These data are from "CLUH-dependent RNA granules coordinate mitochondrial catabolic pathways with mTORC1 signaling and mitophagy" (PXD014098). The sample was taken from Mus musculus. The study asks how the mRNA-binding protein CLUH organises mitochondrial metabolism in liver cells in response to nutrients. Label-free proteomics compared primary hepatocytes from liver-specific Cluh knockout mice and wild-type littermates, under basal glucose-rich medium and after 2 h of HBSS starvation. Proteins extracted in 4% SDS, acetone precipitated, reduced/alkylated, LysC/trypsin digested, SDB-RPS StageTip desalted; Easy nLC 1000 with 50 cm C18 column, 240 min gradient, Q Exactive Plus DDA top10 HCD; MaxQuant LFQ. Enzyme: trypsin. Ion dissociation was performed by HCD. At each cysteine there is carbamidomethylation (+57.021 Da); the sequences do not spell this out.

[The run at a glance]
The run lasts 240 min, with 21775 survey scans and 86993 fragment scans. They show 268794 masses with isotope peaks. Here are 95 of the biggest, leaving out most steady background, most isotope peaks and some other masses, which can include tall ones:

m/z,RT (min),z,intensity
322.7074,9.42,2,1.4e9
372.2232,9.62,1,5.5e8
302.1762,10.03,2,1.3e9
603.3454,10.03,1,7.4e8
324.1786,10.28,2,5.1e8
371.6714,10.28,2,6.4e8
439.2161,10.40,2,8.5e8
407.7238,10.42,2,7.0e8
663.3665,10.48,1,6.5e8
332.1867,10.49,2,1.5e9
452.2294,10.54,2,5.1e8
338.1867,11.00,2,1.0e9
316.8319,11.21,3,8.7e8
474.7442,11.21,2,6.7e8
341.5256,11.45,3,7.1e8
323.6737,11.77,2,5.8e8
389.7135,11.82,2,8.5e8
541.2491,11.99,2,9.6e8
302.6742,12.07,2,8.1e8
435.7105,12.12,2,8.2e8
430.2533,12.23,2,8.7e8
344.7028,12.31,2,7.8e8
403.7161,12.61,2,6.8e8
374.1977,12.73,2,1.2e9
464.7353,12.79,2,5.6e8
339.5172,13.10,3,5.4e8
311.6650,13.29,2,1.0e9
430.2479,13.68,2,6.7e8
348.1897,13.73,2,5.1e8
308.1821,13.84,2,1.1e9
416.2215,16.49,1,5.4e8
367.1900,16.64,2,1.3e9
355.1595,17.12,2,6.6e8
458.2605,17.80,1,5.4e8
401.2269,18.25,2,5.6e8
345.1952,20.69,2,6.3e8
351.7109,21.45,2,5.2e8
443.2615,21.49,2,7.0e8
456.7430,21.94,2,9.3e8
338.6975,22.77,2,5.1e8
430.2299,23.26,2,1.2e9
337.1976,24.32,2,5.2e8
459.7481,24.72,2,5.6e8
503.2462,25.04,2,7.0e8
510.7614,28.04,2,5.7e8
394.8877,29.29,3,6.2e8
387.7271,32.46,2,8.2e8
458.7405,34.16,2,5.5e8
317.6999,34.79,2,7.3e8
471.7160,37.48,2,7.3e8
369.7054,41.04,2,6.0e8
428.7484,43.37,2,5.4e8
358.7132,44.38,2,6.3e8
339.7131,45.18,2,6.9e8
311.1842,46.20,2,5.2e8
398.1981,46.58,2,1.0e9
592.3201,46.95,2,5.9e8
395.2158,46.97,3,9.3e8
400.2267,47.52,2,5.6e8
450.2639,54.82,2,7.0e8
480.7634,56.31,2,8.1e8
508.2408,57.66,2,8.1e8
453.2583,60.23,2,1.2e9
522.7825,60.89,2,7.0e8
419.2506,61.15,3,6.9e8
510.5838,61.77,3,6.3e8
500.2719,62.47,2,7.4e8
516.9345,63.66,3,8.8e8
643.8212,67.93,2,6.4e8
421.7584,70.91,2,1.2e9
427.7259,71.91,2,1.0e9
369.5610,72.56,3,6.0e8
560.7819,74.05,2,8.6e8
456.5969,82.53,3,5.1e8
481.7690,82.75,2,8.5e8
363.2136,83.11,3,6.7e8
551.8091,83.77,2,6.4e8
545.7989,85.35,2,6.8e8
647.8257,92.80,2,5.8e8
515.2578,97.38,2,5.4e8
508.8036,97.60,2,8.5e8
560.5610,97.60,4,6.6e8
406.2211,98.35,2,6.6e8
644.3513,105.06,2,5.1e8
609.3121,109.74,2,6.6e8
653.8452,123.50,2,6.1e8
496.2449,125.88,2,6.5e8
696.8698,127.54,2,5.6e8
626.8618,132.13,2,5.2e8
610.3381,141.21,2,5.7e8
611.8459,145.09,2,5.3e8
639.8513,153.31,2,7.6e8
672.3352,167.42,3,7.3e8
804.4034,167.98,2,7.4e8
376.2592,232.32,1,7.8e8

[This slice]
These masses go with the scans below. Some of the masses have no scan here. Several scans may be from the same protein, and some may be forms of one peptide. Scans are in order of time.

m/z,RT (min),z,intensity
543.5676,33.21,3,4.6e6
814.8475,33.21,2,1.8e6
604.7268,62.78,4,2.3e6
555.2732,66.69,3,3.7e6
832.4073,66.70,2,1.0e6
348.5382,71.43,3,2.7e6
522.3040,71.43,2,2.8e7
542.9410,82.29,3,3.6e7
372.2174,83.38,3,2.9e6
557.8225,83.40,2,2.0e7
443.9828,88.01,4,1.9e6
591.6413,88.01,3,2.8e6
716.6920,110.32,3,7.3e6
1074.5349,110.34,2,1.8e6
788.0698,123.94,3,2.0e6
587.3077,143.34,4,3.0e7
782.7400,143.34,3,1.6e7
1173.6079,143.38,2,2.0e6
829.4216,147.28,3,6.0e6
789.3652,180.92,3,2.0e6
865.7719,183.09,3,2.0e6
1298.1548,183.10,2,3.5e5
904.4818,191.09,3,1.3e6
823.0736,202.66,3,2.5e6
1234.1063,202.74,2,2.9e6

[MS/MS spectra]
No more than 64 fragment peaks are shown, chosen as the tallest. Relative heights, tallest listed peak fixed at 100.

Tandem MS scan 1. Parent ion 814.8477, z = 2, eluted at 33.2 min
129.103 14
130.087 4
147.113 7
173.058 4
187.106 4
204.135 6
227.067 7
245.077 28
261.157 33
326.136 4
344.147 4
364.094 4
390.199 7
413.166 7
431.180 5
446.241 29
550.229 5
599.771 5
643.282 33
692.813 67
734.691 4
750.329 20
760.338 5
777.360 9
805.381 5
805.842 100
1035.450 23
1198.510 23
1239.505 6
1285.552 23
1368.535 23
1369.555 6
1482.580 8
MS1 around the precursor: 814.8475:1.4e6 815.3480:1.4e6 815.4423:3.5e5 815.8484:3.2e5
Fragment matches:
147.11,y1 +K
204.14,y2 +G
261.16,y3 +G
390.20,y4 +E
550.23,y5 +C
777.36,y7 +RA
1035.45,y9 +EE
1198.51,y10 +Y
599.77,y10^2
1285.55,y11 +S
643.28,y11^2
692.81,y12^2 +V
750.33,y13^2 +D
245.08,b2 +ED
344.15,b3 +V
431.18,b4 +S
1239.51,b10
1368.54,b11 +E
1482.58,b13 +GG
129.10,y1-H2O
130.09,y1-NH3
187.11,y2-NH3
760.34,y7-NH3
227.07,b2-H2O
326.14,b3-H2O
413.17,b4-H2O
805.84,p-H2O^2
Best hit: EDVSYEERACEGGK
Probability correct: 99%
Protein: Heme-binding protein 1 (Hebp1, Q9R257)

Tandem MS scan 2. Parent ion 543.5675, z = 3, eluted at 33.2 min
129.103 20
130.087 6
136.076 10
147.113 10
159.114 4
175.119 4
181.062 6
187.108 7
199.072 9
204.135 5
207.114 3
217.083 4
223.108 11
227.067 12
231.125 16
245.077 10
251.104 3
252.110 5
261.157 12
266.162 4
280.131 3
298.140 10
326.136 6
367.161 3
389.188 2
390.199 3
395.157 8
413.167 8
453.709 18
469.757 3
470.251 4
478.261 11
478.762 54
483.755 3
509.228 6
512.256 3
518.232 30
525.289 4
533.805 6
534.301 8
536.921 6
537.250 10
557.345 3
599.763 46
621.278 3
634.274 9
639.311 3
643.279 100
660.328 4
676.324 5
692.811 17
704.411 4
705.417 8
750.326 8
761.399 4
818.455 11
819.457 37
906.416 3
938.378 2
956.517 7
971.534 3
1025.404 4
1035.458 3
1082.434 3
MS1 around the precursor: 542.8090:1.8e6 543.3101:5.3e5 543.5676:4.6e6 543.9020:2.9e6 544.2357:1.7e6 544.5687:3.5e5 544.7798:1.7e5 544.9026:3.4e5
Same neutral mass as scan 1, in a different charge state and at about the same time. Recurring here: that scan's y2, y3, y4, y9, y10^2, y11^2, y12^2 and y13^2.
Fragment matches:
147.11,y1 +K
204.14,y2 +G
261.16,y3 +G
390.20,y4 +E
389.19,y7^2 +RAC
906.42,y8 +E
453.71,y8^2
1035.46,y9 +E
518.23,y9^2
599.76,y10^2 +Y
643.28,y11^2 +S
692.81,y12^2 +V
750.33,y13^2 +D
245.08,b2 +ED
129.10,y1-H2O
130.09,y1-NH3
187.11,y2-NH3
509.23,y9-H2O^2
634.27,y11-H2O^2
227.07,b2-H2O
326.14,b3-H2O
413.17,b4-H2O
217.08,a2
223.11,SY-CO internal
251.10,SY internal
136.08,imm Y
Best hit: EDVSYEERACEGGK
Probability correct: 99%
Protein: Heme-binding protein 1 (Hebp1, Q9R257)

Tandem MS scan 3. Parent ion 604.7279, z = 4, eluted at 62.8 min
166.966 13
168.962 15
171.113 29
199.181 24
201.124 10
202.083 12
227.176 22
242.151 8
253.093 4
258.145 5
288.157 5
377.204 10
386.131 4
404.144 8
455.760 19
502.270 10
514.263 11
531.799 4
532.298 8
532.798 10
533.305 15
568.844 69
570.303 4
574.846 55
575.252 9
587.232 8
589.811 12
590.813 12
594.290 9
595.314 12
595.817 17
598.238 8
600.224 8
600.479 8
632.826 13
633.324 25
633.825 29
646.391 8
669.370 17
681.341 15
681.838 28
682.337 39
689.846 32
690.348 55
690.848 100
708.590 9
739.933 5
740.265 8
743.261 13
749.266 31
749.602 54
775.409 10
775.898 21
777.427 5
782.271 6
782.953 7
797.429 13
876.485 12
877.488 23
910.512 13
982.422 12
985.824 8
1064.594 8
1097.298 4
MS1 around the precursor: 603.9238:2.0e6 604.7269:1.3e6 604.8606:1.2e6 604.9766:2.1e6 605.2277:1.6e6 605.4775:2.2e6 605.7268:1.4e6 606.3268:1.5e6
Fragment matches: none made
Best hit: unidentified

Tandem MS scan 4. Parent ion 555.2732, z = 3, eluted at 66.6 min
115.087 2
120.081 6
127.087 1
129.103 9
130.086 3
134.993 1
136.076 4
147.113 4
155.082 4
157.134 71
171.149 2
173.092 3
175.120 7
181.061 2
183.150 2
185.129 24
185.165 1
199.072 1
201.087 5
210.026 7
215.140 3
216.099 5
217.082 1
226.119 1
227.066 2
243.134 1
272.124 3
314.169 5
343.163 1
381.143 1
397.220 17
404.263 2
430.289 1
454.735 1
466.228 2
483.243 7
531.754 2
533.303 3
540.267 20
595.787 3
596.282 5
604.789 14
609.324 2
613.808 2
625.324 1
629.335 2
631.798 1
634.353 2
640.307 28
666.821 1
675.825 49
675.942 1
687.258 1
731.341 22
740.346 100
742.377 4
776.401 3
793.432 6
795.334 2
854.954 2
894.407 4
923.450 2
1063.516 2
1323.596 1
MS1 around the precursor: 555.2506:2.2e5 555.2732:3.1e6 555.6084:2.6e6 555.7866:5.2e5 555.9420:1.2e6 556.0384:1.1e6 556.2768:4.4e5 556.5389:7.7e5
Fragment matches:
175.12,y1 +R
430.29,y3 +VR
793.43,y6 +FSE
397.22,y6^2
454.74,y7^2 +D
483.24,y8^2 +G
540.27,y9^2 +N
604.79,y10^2 +E
640.31,y11^2 +A
675.83,y12^2 +A
740.35,y13^2 +E
185.13,b2 +AI
314.17,b3 +E
629.34,y5-NH3
776.40,y6-NH3
531.75,y9-NH3^2
595.79,y10-H2O^2
631.80,y11-NH3^2
666.82,y12-H2O^2
731.34,y13-H2O^2
157.13,a2
173.09,EA-CO internal
199.07,SE-H2O internal
201.09,EA internal
215.14,IE-CO internal
217.08,SE internal
243.13,IE internal
272.12,EAA internal
120.08,imm F
Best hit: AIEAAENGDFSEVRR
Probability correct: 99%
Protein: Protein adenylyltransferase SelO, mitochondrial (Selenoo, Q9DBC0)

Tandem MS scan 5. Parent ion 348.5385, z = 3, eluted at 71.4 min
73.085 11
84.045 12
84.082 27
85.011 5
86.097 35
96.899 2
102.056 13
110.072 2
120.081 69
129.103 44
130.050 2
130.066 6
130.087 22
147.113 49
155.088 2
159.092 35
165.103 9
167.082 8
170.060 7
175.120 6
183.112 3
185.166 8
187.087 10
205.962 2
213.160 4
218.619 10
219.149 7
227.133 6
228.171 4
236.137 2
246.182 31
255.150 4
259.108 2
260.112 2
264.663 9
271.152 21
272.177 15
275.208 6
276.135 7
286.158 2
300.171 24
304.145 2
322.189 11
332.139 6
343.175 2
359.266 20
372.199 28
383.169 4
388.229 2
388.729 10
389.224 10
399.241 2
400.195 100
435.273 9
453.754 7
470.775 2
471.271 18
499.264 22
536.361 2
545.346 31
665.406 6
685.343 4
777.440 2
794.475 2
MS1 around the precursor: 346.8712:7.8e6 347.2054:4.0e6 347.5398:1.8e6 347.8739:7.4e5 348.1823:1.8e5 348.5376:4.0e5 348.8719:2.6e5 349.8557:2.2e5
Fragment matches:
147.11,y1 +K
246.18,y2 +V
359.27,y3 +L
545.35,y4 +W
271.15,b2 +RN
400.20,b3 +E
499.26,b4 +V
685.34,b5 +W
343.18,b5^2
129.10,y1-H2O
130.09,y1-NH3
228.17,y2-H2O
264.66,y4-NH3^2
383.17,b3-NH3
372.20,a3
471.27,a4
185.17,LV-CO internal
213.16,LV internal
272.18,WL-CO internal
286.16,VW internal
300.17,WL internal
399.24,VWL internal
84.05,imm E-H2O
84.08,imm K-NH3
86.10,imm L/I
102.06,imm E
159.09,imm W
Best hit: RNEVWLVK
Probability correct: 99%
Protein: Heme-binding protein 1 (Hebp1, Q9R257)

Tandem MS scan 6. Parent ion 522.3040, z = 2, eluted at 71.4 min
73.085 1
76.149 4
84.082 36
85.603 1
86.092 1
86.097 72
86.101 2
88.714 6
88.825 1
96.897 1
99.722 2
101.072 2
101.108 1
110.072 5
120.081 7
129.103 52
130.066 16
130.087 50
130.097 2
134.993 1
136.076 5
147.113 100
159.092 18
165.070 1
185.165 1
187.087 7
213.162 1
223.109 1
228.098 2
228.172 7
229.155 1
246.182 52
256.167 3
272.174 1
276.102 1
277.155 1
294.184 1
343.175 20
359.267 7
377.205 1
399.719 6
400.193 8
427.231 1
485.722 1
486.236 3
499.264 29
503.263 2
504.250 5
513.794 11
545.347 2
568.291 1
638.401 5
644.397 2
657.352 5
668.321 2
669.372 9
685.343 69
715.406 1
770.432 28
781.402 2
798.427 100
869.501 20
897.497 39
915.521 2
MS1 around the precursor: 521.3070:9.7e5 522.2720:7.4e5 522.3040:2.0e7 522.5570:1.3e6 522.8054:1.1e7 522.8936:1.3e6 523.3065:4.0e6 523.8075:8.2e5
The same neutral mass as scan 5, at another charge and at about the same time. Recurring here: that scan's b3, b4, b5, b5^2, y1, y2, y3 and y4.
Fragment matches:
147.11,y1 +K
246.18,y2 +V
359.27,y3 +L
545.35,y4 +W
400.19,b3 +RNE
499.26,b4 +V
685.34,b5 +W
343.18,b5^2
798.43,b6 +L
399.72,b6^2
897.50,b7 +V
129.10,y1-H2O
130.09,y1-NH3
228.17,y2-H2O
229.16,y2-NH3
668.32,b5-NH3
781.40,b6-NH3
657.35,a5
770.43,a6
869.50,a7
513.79,p-NH3^2
185.17,LV-CO internal
213.16,LV internal
84.08,imm K-NH3
86.10,imm L/I
101.11,imm K
159.09,imm W
Best hit: RNEVWLVK
Probability correct: 99%
Protein: Heme-binding protein 1 (Hebp1, Q9R257)

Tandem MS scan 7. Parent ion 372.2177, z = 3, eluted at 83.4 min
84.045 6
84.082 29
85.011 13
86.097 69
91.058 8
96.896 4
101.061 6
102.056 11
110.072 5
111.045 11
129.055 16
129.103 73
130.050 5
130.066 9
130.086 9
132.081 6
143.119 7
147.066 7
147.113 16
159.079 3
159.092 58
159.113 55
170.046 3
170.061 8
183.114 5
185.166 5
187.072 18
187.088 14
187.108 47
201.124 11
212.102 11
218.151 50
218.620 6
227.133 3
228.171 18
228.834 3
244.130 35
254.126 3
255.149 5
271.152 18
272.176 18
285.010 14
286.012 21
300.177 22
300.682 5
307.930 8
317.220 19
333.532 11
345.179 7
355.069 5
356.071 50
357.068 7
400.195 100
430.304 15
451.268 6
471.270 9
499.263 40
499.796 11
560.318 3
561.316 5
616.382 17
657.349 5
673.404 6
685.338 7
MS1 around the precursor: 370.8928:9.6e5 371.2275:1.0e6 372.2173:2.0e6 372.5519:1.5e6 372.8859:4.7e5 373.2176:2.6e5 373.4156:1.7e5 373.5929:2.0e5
Compared with scan 5, the neutral mass is about 71.04 Da heavier. The peaks in common include scan 5's b2, b3, b4 and b5. Moved by the same mass: that scan's y1 to 218.15 (y2 here), y2 to 317.22 (y3 here), y3 to 430.30 (y4 here), y4 to 616.38 (y5 here).
Fragment matches:
218.15,y2 +KA
317.22,y3 +V
159.11,y3^2
430.30,y4 +L
616.38,y5 +W
271.15,b2 +RN
400.20,b3 +E
499.26,b4 +V
685.34,b5 +W
201.12,y2-NH3
254.13,b2-NH3
471.27,a4
657.35,a5
228.17,VK internal
84.05,imm E-H2O
84.08,imm K-NH3
86.10,imm L/I
102.06,imm E
159.09,imm W
Best hit: RNEVWLVKA
Probability correct: 99%
Protein: Heme-binding protein 1 (Hebp1, Q9R257)

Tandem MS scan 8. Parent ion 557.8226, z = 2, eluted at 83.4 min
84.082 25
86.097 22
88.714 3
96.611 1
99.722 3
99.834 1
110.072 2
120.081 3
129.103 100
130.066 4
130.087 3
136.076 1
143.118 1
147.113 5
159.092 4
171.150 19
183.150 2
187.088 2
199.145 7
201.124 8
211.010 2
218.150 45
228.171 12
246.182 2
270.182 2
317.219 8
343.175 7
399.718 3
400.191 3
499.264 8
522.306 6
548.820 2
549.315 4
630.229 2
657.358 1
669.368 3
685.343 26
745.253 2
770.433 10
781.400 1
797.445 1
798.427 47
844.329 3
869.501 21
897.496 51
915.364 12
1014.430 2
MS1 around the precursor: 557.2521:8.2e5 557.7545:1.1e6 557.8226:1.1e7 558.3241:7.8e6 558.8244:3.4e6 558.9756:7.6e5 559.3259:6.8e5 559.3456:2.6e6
Same neutral mass as scan 7, in a different charge state and at about the same time. The peaks in common include scan 7's b3, b4, b5, y2 and y3.
Fragment matches:
218.15,y2 +KA
317.22,y3 +V
400.19,b3 +RNE
499.26,b4 +V
685.34,b5 +W
343.18,b5^2
798.43,b6 +L
399.72,b6^2
897.50,b7 +V
201.12,y2-NH3
781.40,b6-NH3
770.43,a6
869.50,a7
548.82,p-H2O^2
549.32,p-NH3^2
228.17,VK internal
84.08,imm K-NH3
86.10,imm L/I
159.09,imm W
Best hit: RNEVWLVKA
Probability correct: 99%
Protein: Heme-binding protein 1 (Hebp1, Q9R257)

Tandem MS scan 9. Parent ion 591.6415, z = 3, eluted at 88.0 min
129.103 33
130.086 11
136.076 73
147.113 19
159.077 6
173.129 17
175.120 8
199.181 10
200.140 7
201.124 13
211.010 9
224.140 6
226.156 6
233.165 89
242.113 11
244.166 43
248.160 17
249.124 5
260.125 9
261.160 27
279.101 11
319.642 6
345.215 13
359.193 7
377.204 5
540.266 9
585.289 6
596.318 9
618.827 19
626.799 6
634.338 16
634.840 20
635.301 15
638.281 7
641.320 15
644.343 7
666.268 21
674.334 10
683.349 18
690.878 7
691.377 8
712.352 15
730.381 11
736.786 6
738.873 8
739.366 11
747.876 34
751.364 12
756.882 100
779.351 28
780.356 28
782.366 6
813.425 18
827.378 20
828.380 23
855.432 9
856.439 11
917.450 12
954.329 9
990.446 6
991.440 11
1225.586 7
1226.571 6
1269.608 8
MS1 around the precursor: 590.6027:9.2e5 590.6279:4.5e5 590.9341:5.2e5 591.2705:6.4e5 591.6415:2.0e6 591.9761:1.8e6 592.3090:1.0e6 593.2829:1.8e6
Fragment matches:
147.11,y1 +K
244.17,y2 +P
345.22,y3 +T
596.32,y5 +NH
618.83,y11^2
683.35,y12^2 +E
756.88,y13^2 +F
813.43,y14^2 +L
261.16,b2 +FL
129.10,y1-H2O
130.09,y1-NH3
226.16,y2-H2O
747.88,y13-H2O^2
233.17,a2
Best hit: FLFEGQRIADNHTPK
Probability correct: 99%
Protein: Small ubiquitin-related modifier 1 (Sumo1, P63166)
Another precursor seems to contribute: DCRYALYDATYETK (3+, m/z 590.27): y2 248.16, y3 377.20, y4 540.27, y5 641.32, b5 666.27, y6 712.35, b6 779.35, y7 827.38, y8 990.45

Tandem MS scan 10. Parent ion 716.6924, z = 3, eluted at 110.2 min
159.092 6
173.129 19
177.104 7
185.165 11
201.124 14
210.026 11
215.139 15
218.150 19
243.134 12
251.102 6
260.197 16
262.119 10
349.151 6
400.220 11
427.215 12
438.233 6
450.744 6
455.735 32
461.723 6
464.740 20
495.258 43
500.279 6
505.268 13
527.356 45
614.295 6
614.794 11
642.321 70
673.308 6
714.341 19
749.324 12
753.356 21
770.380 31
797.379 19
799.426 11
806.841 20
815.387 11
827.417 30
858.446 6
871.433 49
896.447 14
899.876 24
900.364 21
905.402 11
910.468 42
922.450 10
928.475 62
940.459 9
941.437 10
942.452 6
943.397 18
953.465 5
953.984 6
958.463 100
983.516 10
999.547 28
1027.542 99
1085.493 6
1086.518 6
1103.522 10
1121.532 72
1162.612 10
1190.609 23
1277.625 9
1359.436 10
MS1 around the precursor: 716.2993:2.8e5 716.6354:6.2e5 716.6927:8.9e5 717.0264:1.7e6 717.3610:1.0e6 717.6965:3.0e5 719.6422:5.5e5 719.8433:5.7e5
Fragment matches:
218.15,y2 +AK
438.23,y4 +GY
495.26,y5 +G
642.32,y6 +F
770.38,y7 +Q
871.43,y8 +T
958.46,y9 +S
1121.53,y10 +Y
953.47,y17^2
243.13,b2 +IE
714.34,b6
827.42,b7 +I
928.48,b8 +T
464.74,b8^2
1027.54,b9 +V
1190.61,b10 +Y
1277.63,b11 +S
201.12,y2-NH3
753.36,y7-NH3
427.22,y8-H2O^2
940.46,y9-H2O
941.44,y9-NH3
1103.52,y10-H2O
910.47,b8-H2O
455.74,b8-H2O^2
505.27,b9-H2O^2
215.14,a2
799.43,a7
999.55,a9
1162.61,a10
251.10,YS internal
262.12,FGG internal
349.15,GGYA internal
Best hit: IEEREGITVYSTQFGGYAK
Probability correct: 99%
Protein: Heme-binding protein 1 (Hebp1, Q9R257)

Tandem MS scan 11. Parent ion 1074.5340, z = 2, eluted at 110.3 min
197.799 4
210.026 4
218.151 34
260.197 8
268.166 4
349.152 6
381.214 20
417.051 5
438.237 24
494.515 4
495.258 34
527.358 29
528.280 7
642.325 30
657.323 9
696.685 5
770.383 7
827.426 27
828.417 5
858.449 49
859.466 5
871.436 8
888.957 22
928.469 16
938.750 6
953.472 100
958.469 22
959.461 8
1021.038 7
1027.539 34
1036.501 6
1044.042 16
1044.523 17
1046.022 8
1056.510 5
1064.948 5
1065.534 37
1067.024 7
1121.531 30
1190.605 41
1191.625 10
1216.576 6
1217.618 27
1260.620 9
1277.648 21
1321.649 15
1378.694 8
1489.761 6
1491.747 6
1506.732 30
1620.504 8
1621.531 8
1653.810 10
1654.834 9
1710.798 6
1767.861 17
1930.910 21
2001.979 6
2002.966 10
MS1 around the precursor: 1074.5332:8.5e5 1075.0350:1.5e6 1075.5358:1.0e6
Same neutral mass as scan 10, in a different charge state and at about the same time. The peaks in common include scan 10's y4, y5, y6, y7, y8, y9, y10 and y17^2.
Fragment matches:
218.15,y2 +AK
381.21,y3 +Y
438.24,y4 +G
495.26,y5 +G
642.33,y6 +F
770.38,y7 +Q
871.44,y8 +T
958.47,y9 +S
1121.53,y10 +Y
1321.65,y12 +TV
1491.75,y14 +GI
888.96,y16^2 +RE
953.47,y17^2 +E
528.28,b4
657.32,b5 +E
827.43,b7 +GI
928.47,b8 +T
1027.54,b9 +V
1190.61,b10 +Y
1277.65,b11 +S
1378.69,b12 +T
1506.73,b13 +Q
1653.81,b14 +F
1767.86,b16 +GG
1930.91,b17 +Y
2001.98,b18 +A
1260.62,b11-NH3
1065.53,p-H2O^2
349.15,GGYA internal
2002.97,b18 M+1
Best hit: IEEREGITVYSTQFGGYAK
Probability correct: 99%
Protein: Heme-binding protein 1 (Hebp1, Q9R257)

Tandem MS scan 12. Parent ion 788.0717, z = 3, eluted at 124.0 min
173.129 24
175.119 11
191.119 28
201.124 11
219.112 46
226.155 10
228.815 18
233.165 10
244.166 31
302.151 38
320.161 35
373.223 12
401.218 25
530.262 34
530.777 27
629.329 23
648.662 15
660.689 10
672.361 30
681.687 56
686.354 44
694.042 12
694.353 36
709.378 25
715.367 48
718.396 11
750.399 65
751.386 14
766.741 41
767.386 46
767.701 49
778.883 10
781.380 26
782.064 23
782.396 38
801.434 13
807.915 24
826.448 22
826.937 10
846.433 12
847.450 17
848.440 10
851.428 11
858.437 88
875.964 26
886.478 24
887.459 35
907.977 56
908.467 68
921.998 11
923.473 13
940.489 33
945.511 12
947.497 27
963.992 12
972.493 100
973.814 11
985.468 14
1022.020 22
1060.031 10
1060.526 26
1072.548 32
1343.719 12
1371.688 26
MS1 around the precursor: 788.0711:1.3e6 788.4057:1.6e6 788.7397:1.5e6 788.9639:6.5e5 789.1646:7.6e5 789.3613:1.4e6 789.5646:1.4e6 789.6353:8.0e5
Fragment matches:
244.17,y2 +PK
1060.53,y9
530.78,y9^2
1371.69,y12 +PVD
686.35,y12^2
750.40,y13^2 +K
807.92,y14^2 +D
858.44,y15^2 +T
907.98,y16^2 +V
972.49,y17^2 +E
1022.02,y18^2 +V
681.69,y18^3
1072.55,y19^2 +T
715.37,y19^3
219.11,b2 +FA
320.16,b3 +T
886.48,b16^2
1060.03,b19^2 +EAM[+15.9949]
226.16,y2-H2O
718.40,y13-CH4SO^2
940.49,y17-CH4SO^2
963.99,y17-NH3^2
302.15,b3-H2O
401.22,b4-H2O
530.26,b5-H2O
629.33,b6-H2O
191.12,a2
766.74,p-CH4SO^3
782.06,p-H2O^3
782.40,p-NH3^3
173.13,TV-CO internal
201.12,TV internal
Best hit: FATVEVTDKPVDEALREAM[+15.9949]PK
Probability correct: 99%
Protein: Heme-binding protein 1 (Hebp1, Q9R257)

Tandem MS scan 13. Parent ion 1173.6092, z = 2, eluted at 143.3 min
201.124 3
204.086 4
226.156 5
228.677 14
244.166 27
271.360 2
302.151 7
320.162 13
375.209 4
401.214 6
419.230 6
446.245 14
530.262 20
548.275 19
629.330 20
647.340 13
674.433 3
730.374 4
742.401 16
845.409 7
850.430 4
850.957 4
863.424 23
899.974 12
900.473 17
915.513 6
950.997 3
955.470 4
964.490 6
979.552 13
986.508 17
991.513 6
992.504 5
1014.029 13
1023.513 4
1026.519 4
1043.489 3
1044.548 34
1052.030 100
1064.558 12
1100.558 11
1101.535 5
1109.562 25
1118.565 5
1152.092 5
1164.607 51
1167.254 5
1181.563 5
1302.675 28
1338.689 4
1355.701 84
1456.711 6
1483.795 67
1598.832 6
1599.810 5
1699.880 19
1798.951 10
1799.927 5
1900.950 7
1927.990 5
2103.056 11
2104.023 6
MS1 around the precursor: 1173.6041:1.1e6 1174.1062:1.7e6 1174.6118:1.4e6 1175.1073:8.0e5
Relative to scan 12, the neutral mass is about 15.99 Da lighter. The peaks in common include scan 12's b3 and y2. Shifted by that mass, divided by the ion's charge: scan 12's b19^2 to 1052.03, y9 to 1044.55, y12 to 1355.70, y13^2 to 742.40, y15^2 to 850.43.
Fragment matches:
244.17,y2 +PK
375.21,y3 +M
446.25,y4 +A
915.51,y8
1044.55,y9 +E
1355.70,y12 +PVD
1483.80,y13 +K
742.40,y13^2
1598.83,y14 +D
1699.88,y15 +T
850.43,y15^2
1798.95,y16 +V
899.97,y16^2
1927.99,y17 +E
964.49,y17^2
1014.03,y18^2 +V
1064.56,y19^2 +T
320.16,b3 +FAT
419.23,b4 +V
548.28,b5 +E
647.34,b6 +V
863.42,b8 +TD
991.51,b9 +K
1302.68,b12 +PVD
1900.95,b17
951.00,b17^2
986.51,b18^2 +A
2103.06,b19 +M
1052.03,b19^2
1100.56,b20^2 +P
226.16,y2-H2O
1338.69,y12-NH3
302.15,b3-H2O
401.21,b4-H2O
530.26,b5-H2O
629.33,b6-H2O
730.37,b7-H2O
845.41,b8-H2O
1164.61,p-H2O^2
201.12,TV internal
900.47,y16^2 M+1
Best hit: FATVEVTDKPVDEALREAMPK
Probability correct: 98%
Protein: Heme-binding protein 1 (Hebp1, Q9R257)

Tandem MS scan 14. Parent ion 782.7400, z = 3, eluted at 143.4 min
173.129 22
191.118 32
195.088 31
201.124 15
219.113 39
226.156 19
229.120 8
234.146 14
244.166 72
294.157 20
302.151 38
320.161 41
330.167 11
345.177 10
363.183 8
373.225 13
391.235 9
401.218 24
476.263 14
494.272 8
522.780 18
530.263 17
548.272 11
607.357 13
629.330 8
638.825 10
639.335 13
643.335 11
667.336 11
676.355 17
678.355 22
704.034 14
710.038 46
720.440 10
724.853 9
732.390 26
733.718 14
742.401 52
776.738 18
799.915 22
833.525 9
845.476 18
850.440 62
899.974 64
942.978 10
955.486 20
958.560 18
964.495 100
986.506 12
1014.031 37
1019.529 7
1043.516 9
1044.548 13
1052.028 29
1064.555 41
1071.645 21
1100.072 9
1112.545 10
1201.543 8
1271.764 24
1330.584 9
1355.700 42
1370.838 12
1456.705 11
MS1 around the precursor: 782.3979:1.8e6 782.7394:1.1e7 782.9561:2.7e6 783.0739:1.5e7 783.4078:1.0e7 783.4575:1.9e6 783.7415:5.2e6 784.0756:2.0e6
Same neutral mass as scan 13, in a different charge state and at about the same time. Shared peaks include that scan's y9, y12, y13^2, y15^2, y16^2, y17^2, y18^2 and y19^2.
Fragment matches:
244.17,y2 +PK
1044.55,y9
522.78,y9^2
1355.70,y12 +PVD
678.36,y12^2
742.40,y13^2 +K
799.92,y14^2 +D
850.44,y15^2 +T
899.97,y16^2 +V
964.50,y17^2 +E
1014.03,y18^2 +V
676.36,y18^3
1064.56,y19^2 +T
710.04,y19^3
1100.07,y20^2 +A
733.72,y20^3
219.11,b2 +FA
320.16,b3 +T
548.27,b5 +VE
986.51,b18^2
1052.03,b19^2 +M
226.16,y2-H2O
955.49,y17-H2O^2
302.15,b3-H2O
401.22,b4-H2O
530.26,b5-H2O
629.33,b6-H2O
1043.52,b19-NH3^2
191.12,a2
776.74,p-H2O^3
173.13,TV-CO internal
201.12,TV internal
229.12,VE internal
330.17,TVE internal
345.18,TDK internal
Best hit: FATVEVTDKPVDEALREAMPK
Probability correct: 99%
Protein: Heme-binding protein 1 (Hebp1, Q9R257)

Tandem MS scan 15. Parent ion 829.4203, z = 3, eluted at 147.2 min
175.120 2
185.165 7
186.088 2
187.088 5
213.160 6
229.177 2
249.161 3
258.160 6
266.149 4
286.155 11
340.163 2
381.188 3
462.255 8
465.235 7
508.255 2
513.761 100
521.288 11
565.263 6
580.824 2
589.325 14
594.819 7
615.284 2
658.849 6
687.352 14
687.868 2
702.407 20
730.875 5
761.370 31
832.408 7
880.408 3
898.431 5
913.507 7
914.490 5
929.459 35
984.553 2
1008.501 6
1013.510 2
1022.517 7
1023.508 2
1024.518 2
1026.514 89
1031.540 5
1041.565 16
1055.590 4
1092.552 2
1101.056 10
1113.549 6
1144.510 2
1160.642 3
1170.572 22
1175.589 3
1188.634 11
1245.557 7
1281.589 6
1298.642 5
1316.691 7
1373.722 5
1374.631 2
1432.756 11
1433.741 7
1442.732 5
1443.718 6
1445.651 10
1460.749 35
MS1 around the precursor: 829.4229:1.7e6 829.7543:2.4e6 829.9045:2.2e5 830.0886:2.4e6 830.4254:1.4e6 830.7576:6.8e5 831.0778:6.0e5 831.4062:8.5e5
Fragment matches:
462.26,y4
761.37,y7 +PSD
381.19,y7^2
832.41,y8 +A
929.46,y9 +P
465.24,y9^2
1026.51,y10 +P
513.76,y10^2
1113.55,y11 +S
1170.57,y12 +G
1298.64,y13 +Q
1101.06,y20^2
286.16,b2 +VW
589.33,b4 +FR
702.41,b5 +I
913.51,b7 +PN
1041.57,b8 +Q
521.29,b8^2
1188.63,b9 +F
594.82,b9^2
1316.69,b10 +Q
658.85,b10^2
1373.72,b11 +G
687.35,b11^2
1460.75,b12 +S
730.88,b12^2
1008.50,y10-H2O
1281.59,y13-NH3
1092.55,y20-NH3^2
1442.73,b12-H2O
1443.72,b12-NH3
258.16,a2
1160.64,a9
1432.76,a12
186.09,QG internal
266.15,PPA internal
340.16,PNQ internal
565.26,PPAPSD internal
Best hit: VWFRIPNQFQGSPPAPSDESVK
Probability correct: 99%
Protein: Heme-binding protein 1 (Hebp1, Q9R257)

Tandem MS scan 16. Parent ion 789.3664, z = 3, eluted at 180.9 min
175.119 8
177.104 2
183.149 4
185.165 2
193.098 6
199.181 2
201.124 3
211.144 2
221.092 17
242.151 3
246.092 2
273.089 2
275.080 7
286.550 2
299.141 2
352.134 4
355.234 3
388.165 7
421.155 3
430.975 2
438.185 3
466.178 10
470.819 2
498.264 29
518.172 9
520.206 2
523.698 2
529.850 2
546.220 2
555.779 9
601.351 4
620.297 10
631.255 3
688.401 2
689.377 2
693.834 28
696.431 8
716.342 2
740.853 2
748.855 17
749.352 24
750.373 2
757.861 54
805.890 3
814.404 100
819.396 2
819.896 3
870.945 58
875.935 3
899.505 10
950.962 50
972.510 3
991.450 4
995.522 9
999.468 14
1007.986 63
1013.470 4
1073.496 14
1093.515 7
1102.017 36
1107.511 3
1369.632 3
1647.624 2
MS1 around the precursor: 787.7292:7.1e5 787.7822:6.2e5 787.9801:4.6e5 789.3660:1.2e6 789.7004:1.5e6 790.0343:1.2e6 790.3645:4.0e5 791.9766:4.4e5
Fragment matches:
175.12,y1 +R
995.52,y8
498.26,y8^2
555.78,y9^2 +D
620.30,y10^2 +E
693.83,y11^2 +F
757.86,y12^2 +Q
814.40,y13^2 +I
870.95,y14^2 +L
950.96,y15^2 +C
1007.99,y16^2 +N
1073.50,y17^2 +M
1102.02,y18^2 +G
221.09,b2 +YG
352.13,b3 +M
466.18,b4 +N
1093.52,y9-NH3
1369.63,y11-NH3
748.86,y12-H2O^2
749.35,y12-NH3^2
805.89,y13-NH3^2
999.47,y16-NH3^2
193.10,a2
438.19,a4
242.15,IQ internal
246.09,MN internal
275.08,NC internal
355.23,LIQ internal
388.17,NCL internal
520.21,QFED internal
Best hit: YGMNCLIQFEDFANRNAFR
Probability correct: 99%
Protein: NADP-dependent malic enzyme (Me1, P06801)

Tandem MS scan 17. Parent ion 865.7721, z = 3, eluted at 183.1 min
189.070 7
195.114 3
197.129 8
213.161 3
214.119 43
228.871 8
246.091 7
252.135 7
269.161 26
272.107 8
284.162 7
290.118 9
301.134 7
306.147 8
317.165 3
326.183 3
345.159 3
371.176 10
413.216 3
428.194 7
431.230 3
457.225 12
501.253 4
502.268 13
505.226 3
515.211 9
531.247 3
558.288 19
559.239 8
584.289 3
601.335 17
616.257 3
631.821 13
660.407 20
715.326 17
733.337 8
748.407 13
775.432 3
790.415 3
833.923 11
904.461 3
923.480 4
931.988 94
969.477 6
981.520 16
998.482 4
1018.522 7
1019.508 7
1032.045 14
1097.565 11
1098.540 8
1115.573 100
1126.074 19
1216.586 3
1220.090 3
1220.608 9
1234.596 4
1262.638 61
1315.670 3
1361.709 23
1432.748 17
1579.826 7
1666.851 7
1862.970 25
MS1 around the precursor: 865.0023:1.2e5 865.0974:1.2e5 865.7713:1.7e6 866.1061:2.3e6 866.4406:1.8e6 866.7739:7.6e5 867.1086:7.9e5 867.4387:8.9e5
Fragment matches:
660.41,y6
775.43,y7 +D
1018.52,y9 +NE
1115.57,y10 +P
558.29,y10^2
1262.64,y11 +F
631.82,y11^2
1361.71,y12 +V
1432.75,y13 +A
1579.83,y14 +F
790.42,y14^2
1666.85,y15 +S
833.92,y15^2
1862.97,y17 +PV
931.99,y17^2
981.52,y18^2 +V
1032.05,y19^2 +T
1097.57,y20^2 +M
1126.07,y21^2 +G
214.12,b3 +GVG
345.16,b4 +M
733.34,b8
1234.60,b13
501.25,y9-NH3^2
1098.54,y10-NH3
923.48,y17-NH3^2
515.21,b6-H2O
616.26,b7-H2O
715.33,b8-H2O
998.48,b11-H2O
1216.59,b13-H2O
1315.67,b14-H2O
317.17,a4
189.07,GM internal
197.13,VP internal
246.09,GMG internal
272.11,GMT-H2O internal
284.16,PVS internal
290.12,GMT internal
306.15,SFA internal
431.23,PVSF internal
502.27,PVSFA internal
601.34,PVSFAV internal
Best hit: GVGMGMTVPVSFAVFPNEDGSLQKK
Probability correct: 99%
Protein: a variant or close relative of Heme-binding protein 1 (Hebp1, Q9R257)

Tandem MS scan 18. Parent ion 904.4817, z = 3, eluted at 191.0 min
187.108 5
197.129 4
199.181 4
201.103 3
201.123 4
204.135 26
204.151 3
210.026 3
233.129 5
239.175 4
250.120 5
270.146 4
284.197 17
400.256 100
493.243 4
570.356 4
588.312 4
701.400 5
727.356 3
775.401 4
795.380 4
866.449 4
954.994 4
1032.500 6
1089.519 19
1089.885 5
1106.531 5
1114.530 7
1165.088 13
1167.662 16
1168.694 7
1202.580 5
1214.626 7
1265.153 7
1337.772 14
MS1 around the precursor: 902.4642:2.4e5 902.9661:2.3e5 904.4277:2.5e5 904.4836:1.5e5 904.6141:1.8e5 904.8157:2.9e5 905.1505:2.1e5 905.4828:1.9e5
Fragment matches:
204.14,y2 +GK
400.26,y4 +PV
570.36,y6 +GI
701.40,y7 +M
1032.50,y10 +CNG
1089.52,y11 +G
1202.58,y12 +L
1165.09,y23^2
1214.63,y24^2 +V
284.20,b3 +AIV
1167.66,b11
1337.77,b13 +GL
187.11,y2-NH3
954.99,y19-H2O^2
197.13,PV internal
201.12,VT internal
Best hit: AIVVTDGERILGLGDLGCNGMGIPVGK
Probability correct: 90%
Protein: NADP-dependent malic enzyme (Me1, P06801)

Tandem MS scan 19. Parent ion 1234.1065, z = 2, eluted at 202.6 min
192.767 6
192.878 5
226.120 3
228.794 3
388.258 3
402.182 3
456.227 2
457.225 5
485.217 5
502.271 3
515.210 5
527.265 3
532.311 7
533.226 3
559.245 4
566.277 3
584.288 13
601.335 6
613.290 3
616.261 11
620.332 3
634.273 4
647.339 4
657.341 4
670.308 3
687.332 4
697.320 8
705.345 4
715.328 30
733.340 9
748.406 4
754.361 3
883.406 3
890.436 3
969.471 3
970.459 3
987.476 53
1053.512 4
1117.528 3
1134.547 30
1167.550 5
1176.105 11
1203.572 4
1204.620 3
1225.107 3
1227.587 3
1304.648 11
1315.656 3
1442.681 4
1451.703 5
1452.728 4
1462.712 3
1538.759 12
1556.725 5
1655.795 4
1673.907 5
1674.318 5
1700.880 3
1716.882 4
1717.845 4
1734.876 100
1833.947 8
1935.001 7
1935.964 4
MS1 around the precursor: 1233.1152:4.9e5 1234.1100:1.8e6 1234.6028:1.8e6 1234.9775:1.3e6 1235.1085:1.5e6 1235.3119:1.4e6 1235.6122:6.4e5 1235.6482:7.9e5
Compared with scan 17, the neutral mass is about 128.10 Da lighter. Shared peaks include that scan's b8. Moved by the same mass: scan 17's y6 to 532.31 (y5 here), y7 to 647.34 (y6 here), y10 to 987.48 (y9 here), y11 to 1134.55 (y10 here), y13 to 1304.65 (y12 here).
Fragment matches:
388.26,y3 +LQK
532.31,y5 +GS
647.34,y6 +D
987.48,y9 +PNE
1134.55,y10 +F
1304.65,y12 +AV
1538.76,y14 +SF
1734.88,y16 +PV
1833.95,y17 +V
1935.00,y18 +T
402.18,b5
533.23,b6 +M
634.27,b7 +T
733.34,b8 +V
969.47,y9-H2O
970.46,y9-NH3
1117.53,y10-NH3
1716.88,y16-H2O
1717.85,y16-NH3
1053.51,y20-NH3^2
515.21,b6-H2O
616.26,b7-H2O
715.33,b8-H2O
1315.66,b14-H2O
705.35,a8
1225.11,p-H2O^2
502.27,PVSFA internal
601.34,PVSFAV internal
Best hit: GVGMGMTVPVSFAVFPNEDGSLQK
Probability correct: 99%
Protein: a variant or close relative of Heme-binding protein 1 (Hebp1, Q9R257)
Another precursor seems to contribute: LNKPFLFDTKPLIVQYEVNFQNGIECGGAYVK (3+, m/z 1234.64): y7 754.36, y8 883.41, y11 1167.55, y13 1442.68, y14 1556.73, y15 1655.80

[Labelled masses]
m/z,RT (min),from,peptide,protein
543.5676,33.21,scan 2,EDVSYEERACEGGK,Hebp1
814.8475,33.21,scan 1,EDVSYEERACEGGK,Hebp1
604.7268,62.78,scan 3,no label,-
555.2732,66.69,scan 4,AIEAAENGDFSEVRR,Selenoo
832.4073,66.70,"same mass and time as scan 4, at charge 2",AIEAAENGDFSEVRR,Selenoo
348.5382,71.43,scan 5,RNEVWLVK,Hebp1
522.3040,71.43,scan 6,RNEVWLVK,Hebp1
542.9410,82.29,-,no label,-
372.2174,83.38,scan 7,RNEVWLVKA,Hebp1
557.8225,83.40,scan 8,RNEVWLVKA,Hebp1
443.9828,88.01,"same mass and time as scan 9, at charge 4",FLFEGQRIADNHTPK,Sumo1
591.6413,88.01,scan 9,FLFEGQRIADNHTPK,Sumo1
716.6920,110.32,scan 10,IEEREGITVYSTQFGGYAK,Hebp1
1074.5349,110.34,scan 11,IEEREGITVYSTQFGGYAK,Hebp1
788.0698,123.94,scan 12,FATVEVTDKPVDEALREAM[+15.9949]PK,Hebp1
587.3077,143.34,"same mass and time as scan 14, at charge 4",FATVEVTDKPVDEALREAMPK,Hebp1
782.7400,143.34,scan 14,FATVEVTDKPVDEALREAMPK,Hebp1
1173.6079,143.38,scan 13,FATVEVTDKPVDEALREAMPK,Hebp1
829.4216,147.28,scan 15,VWFRIPNQFQGSPPAPSDESVK,Hebp1
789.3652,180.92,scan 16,YGMNCLIQFEDFANRNAFR,Me1
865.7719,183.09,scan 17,GVGMGMTVPVSFAVFPNEDGSLQKK,a variant or close relative of Hebp1
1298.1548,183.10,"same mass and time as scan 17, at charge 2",GVGMGMTVPVSFAVFPNEDGSLQKK,a variant or close relative of Hebp1
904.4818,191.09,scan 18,AIVVTDGERILGLGDLGCNGMGIPVGK,Me1
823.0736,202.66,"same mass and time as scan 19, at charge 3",GVGMGMTVPVSFAVFPNEDGSLQK,a variant or close relative of Hebp1
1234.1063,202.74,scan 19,GVGMGMTVPVSFAVFPNEDGSLQK,a variant or close relative of Hebp1

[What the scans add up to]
- Scans 1, 2, 5, 6, 7, 8, 10, 11, 12, 13, 14, 15, 17 and 19: 8 peptides of Heme-binding protein 1 (Hebp1, Q9R257) or of its close relatives.
- Scans 16 and 18: 2 peptides of NADP-dependent malic enzyme (Me1, P06801). These scans cover residues 147-173 and 236-254 of its 572 residues.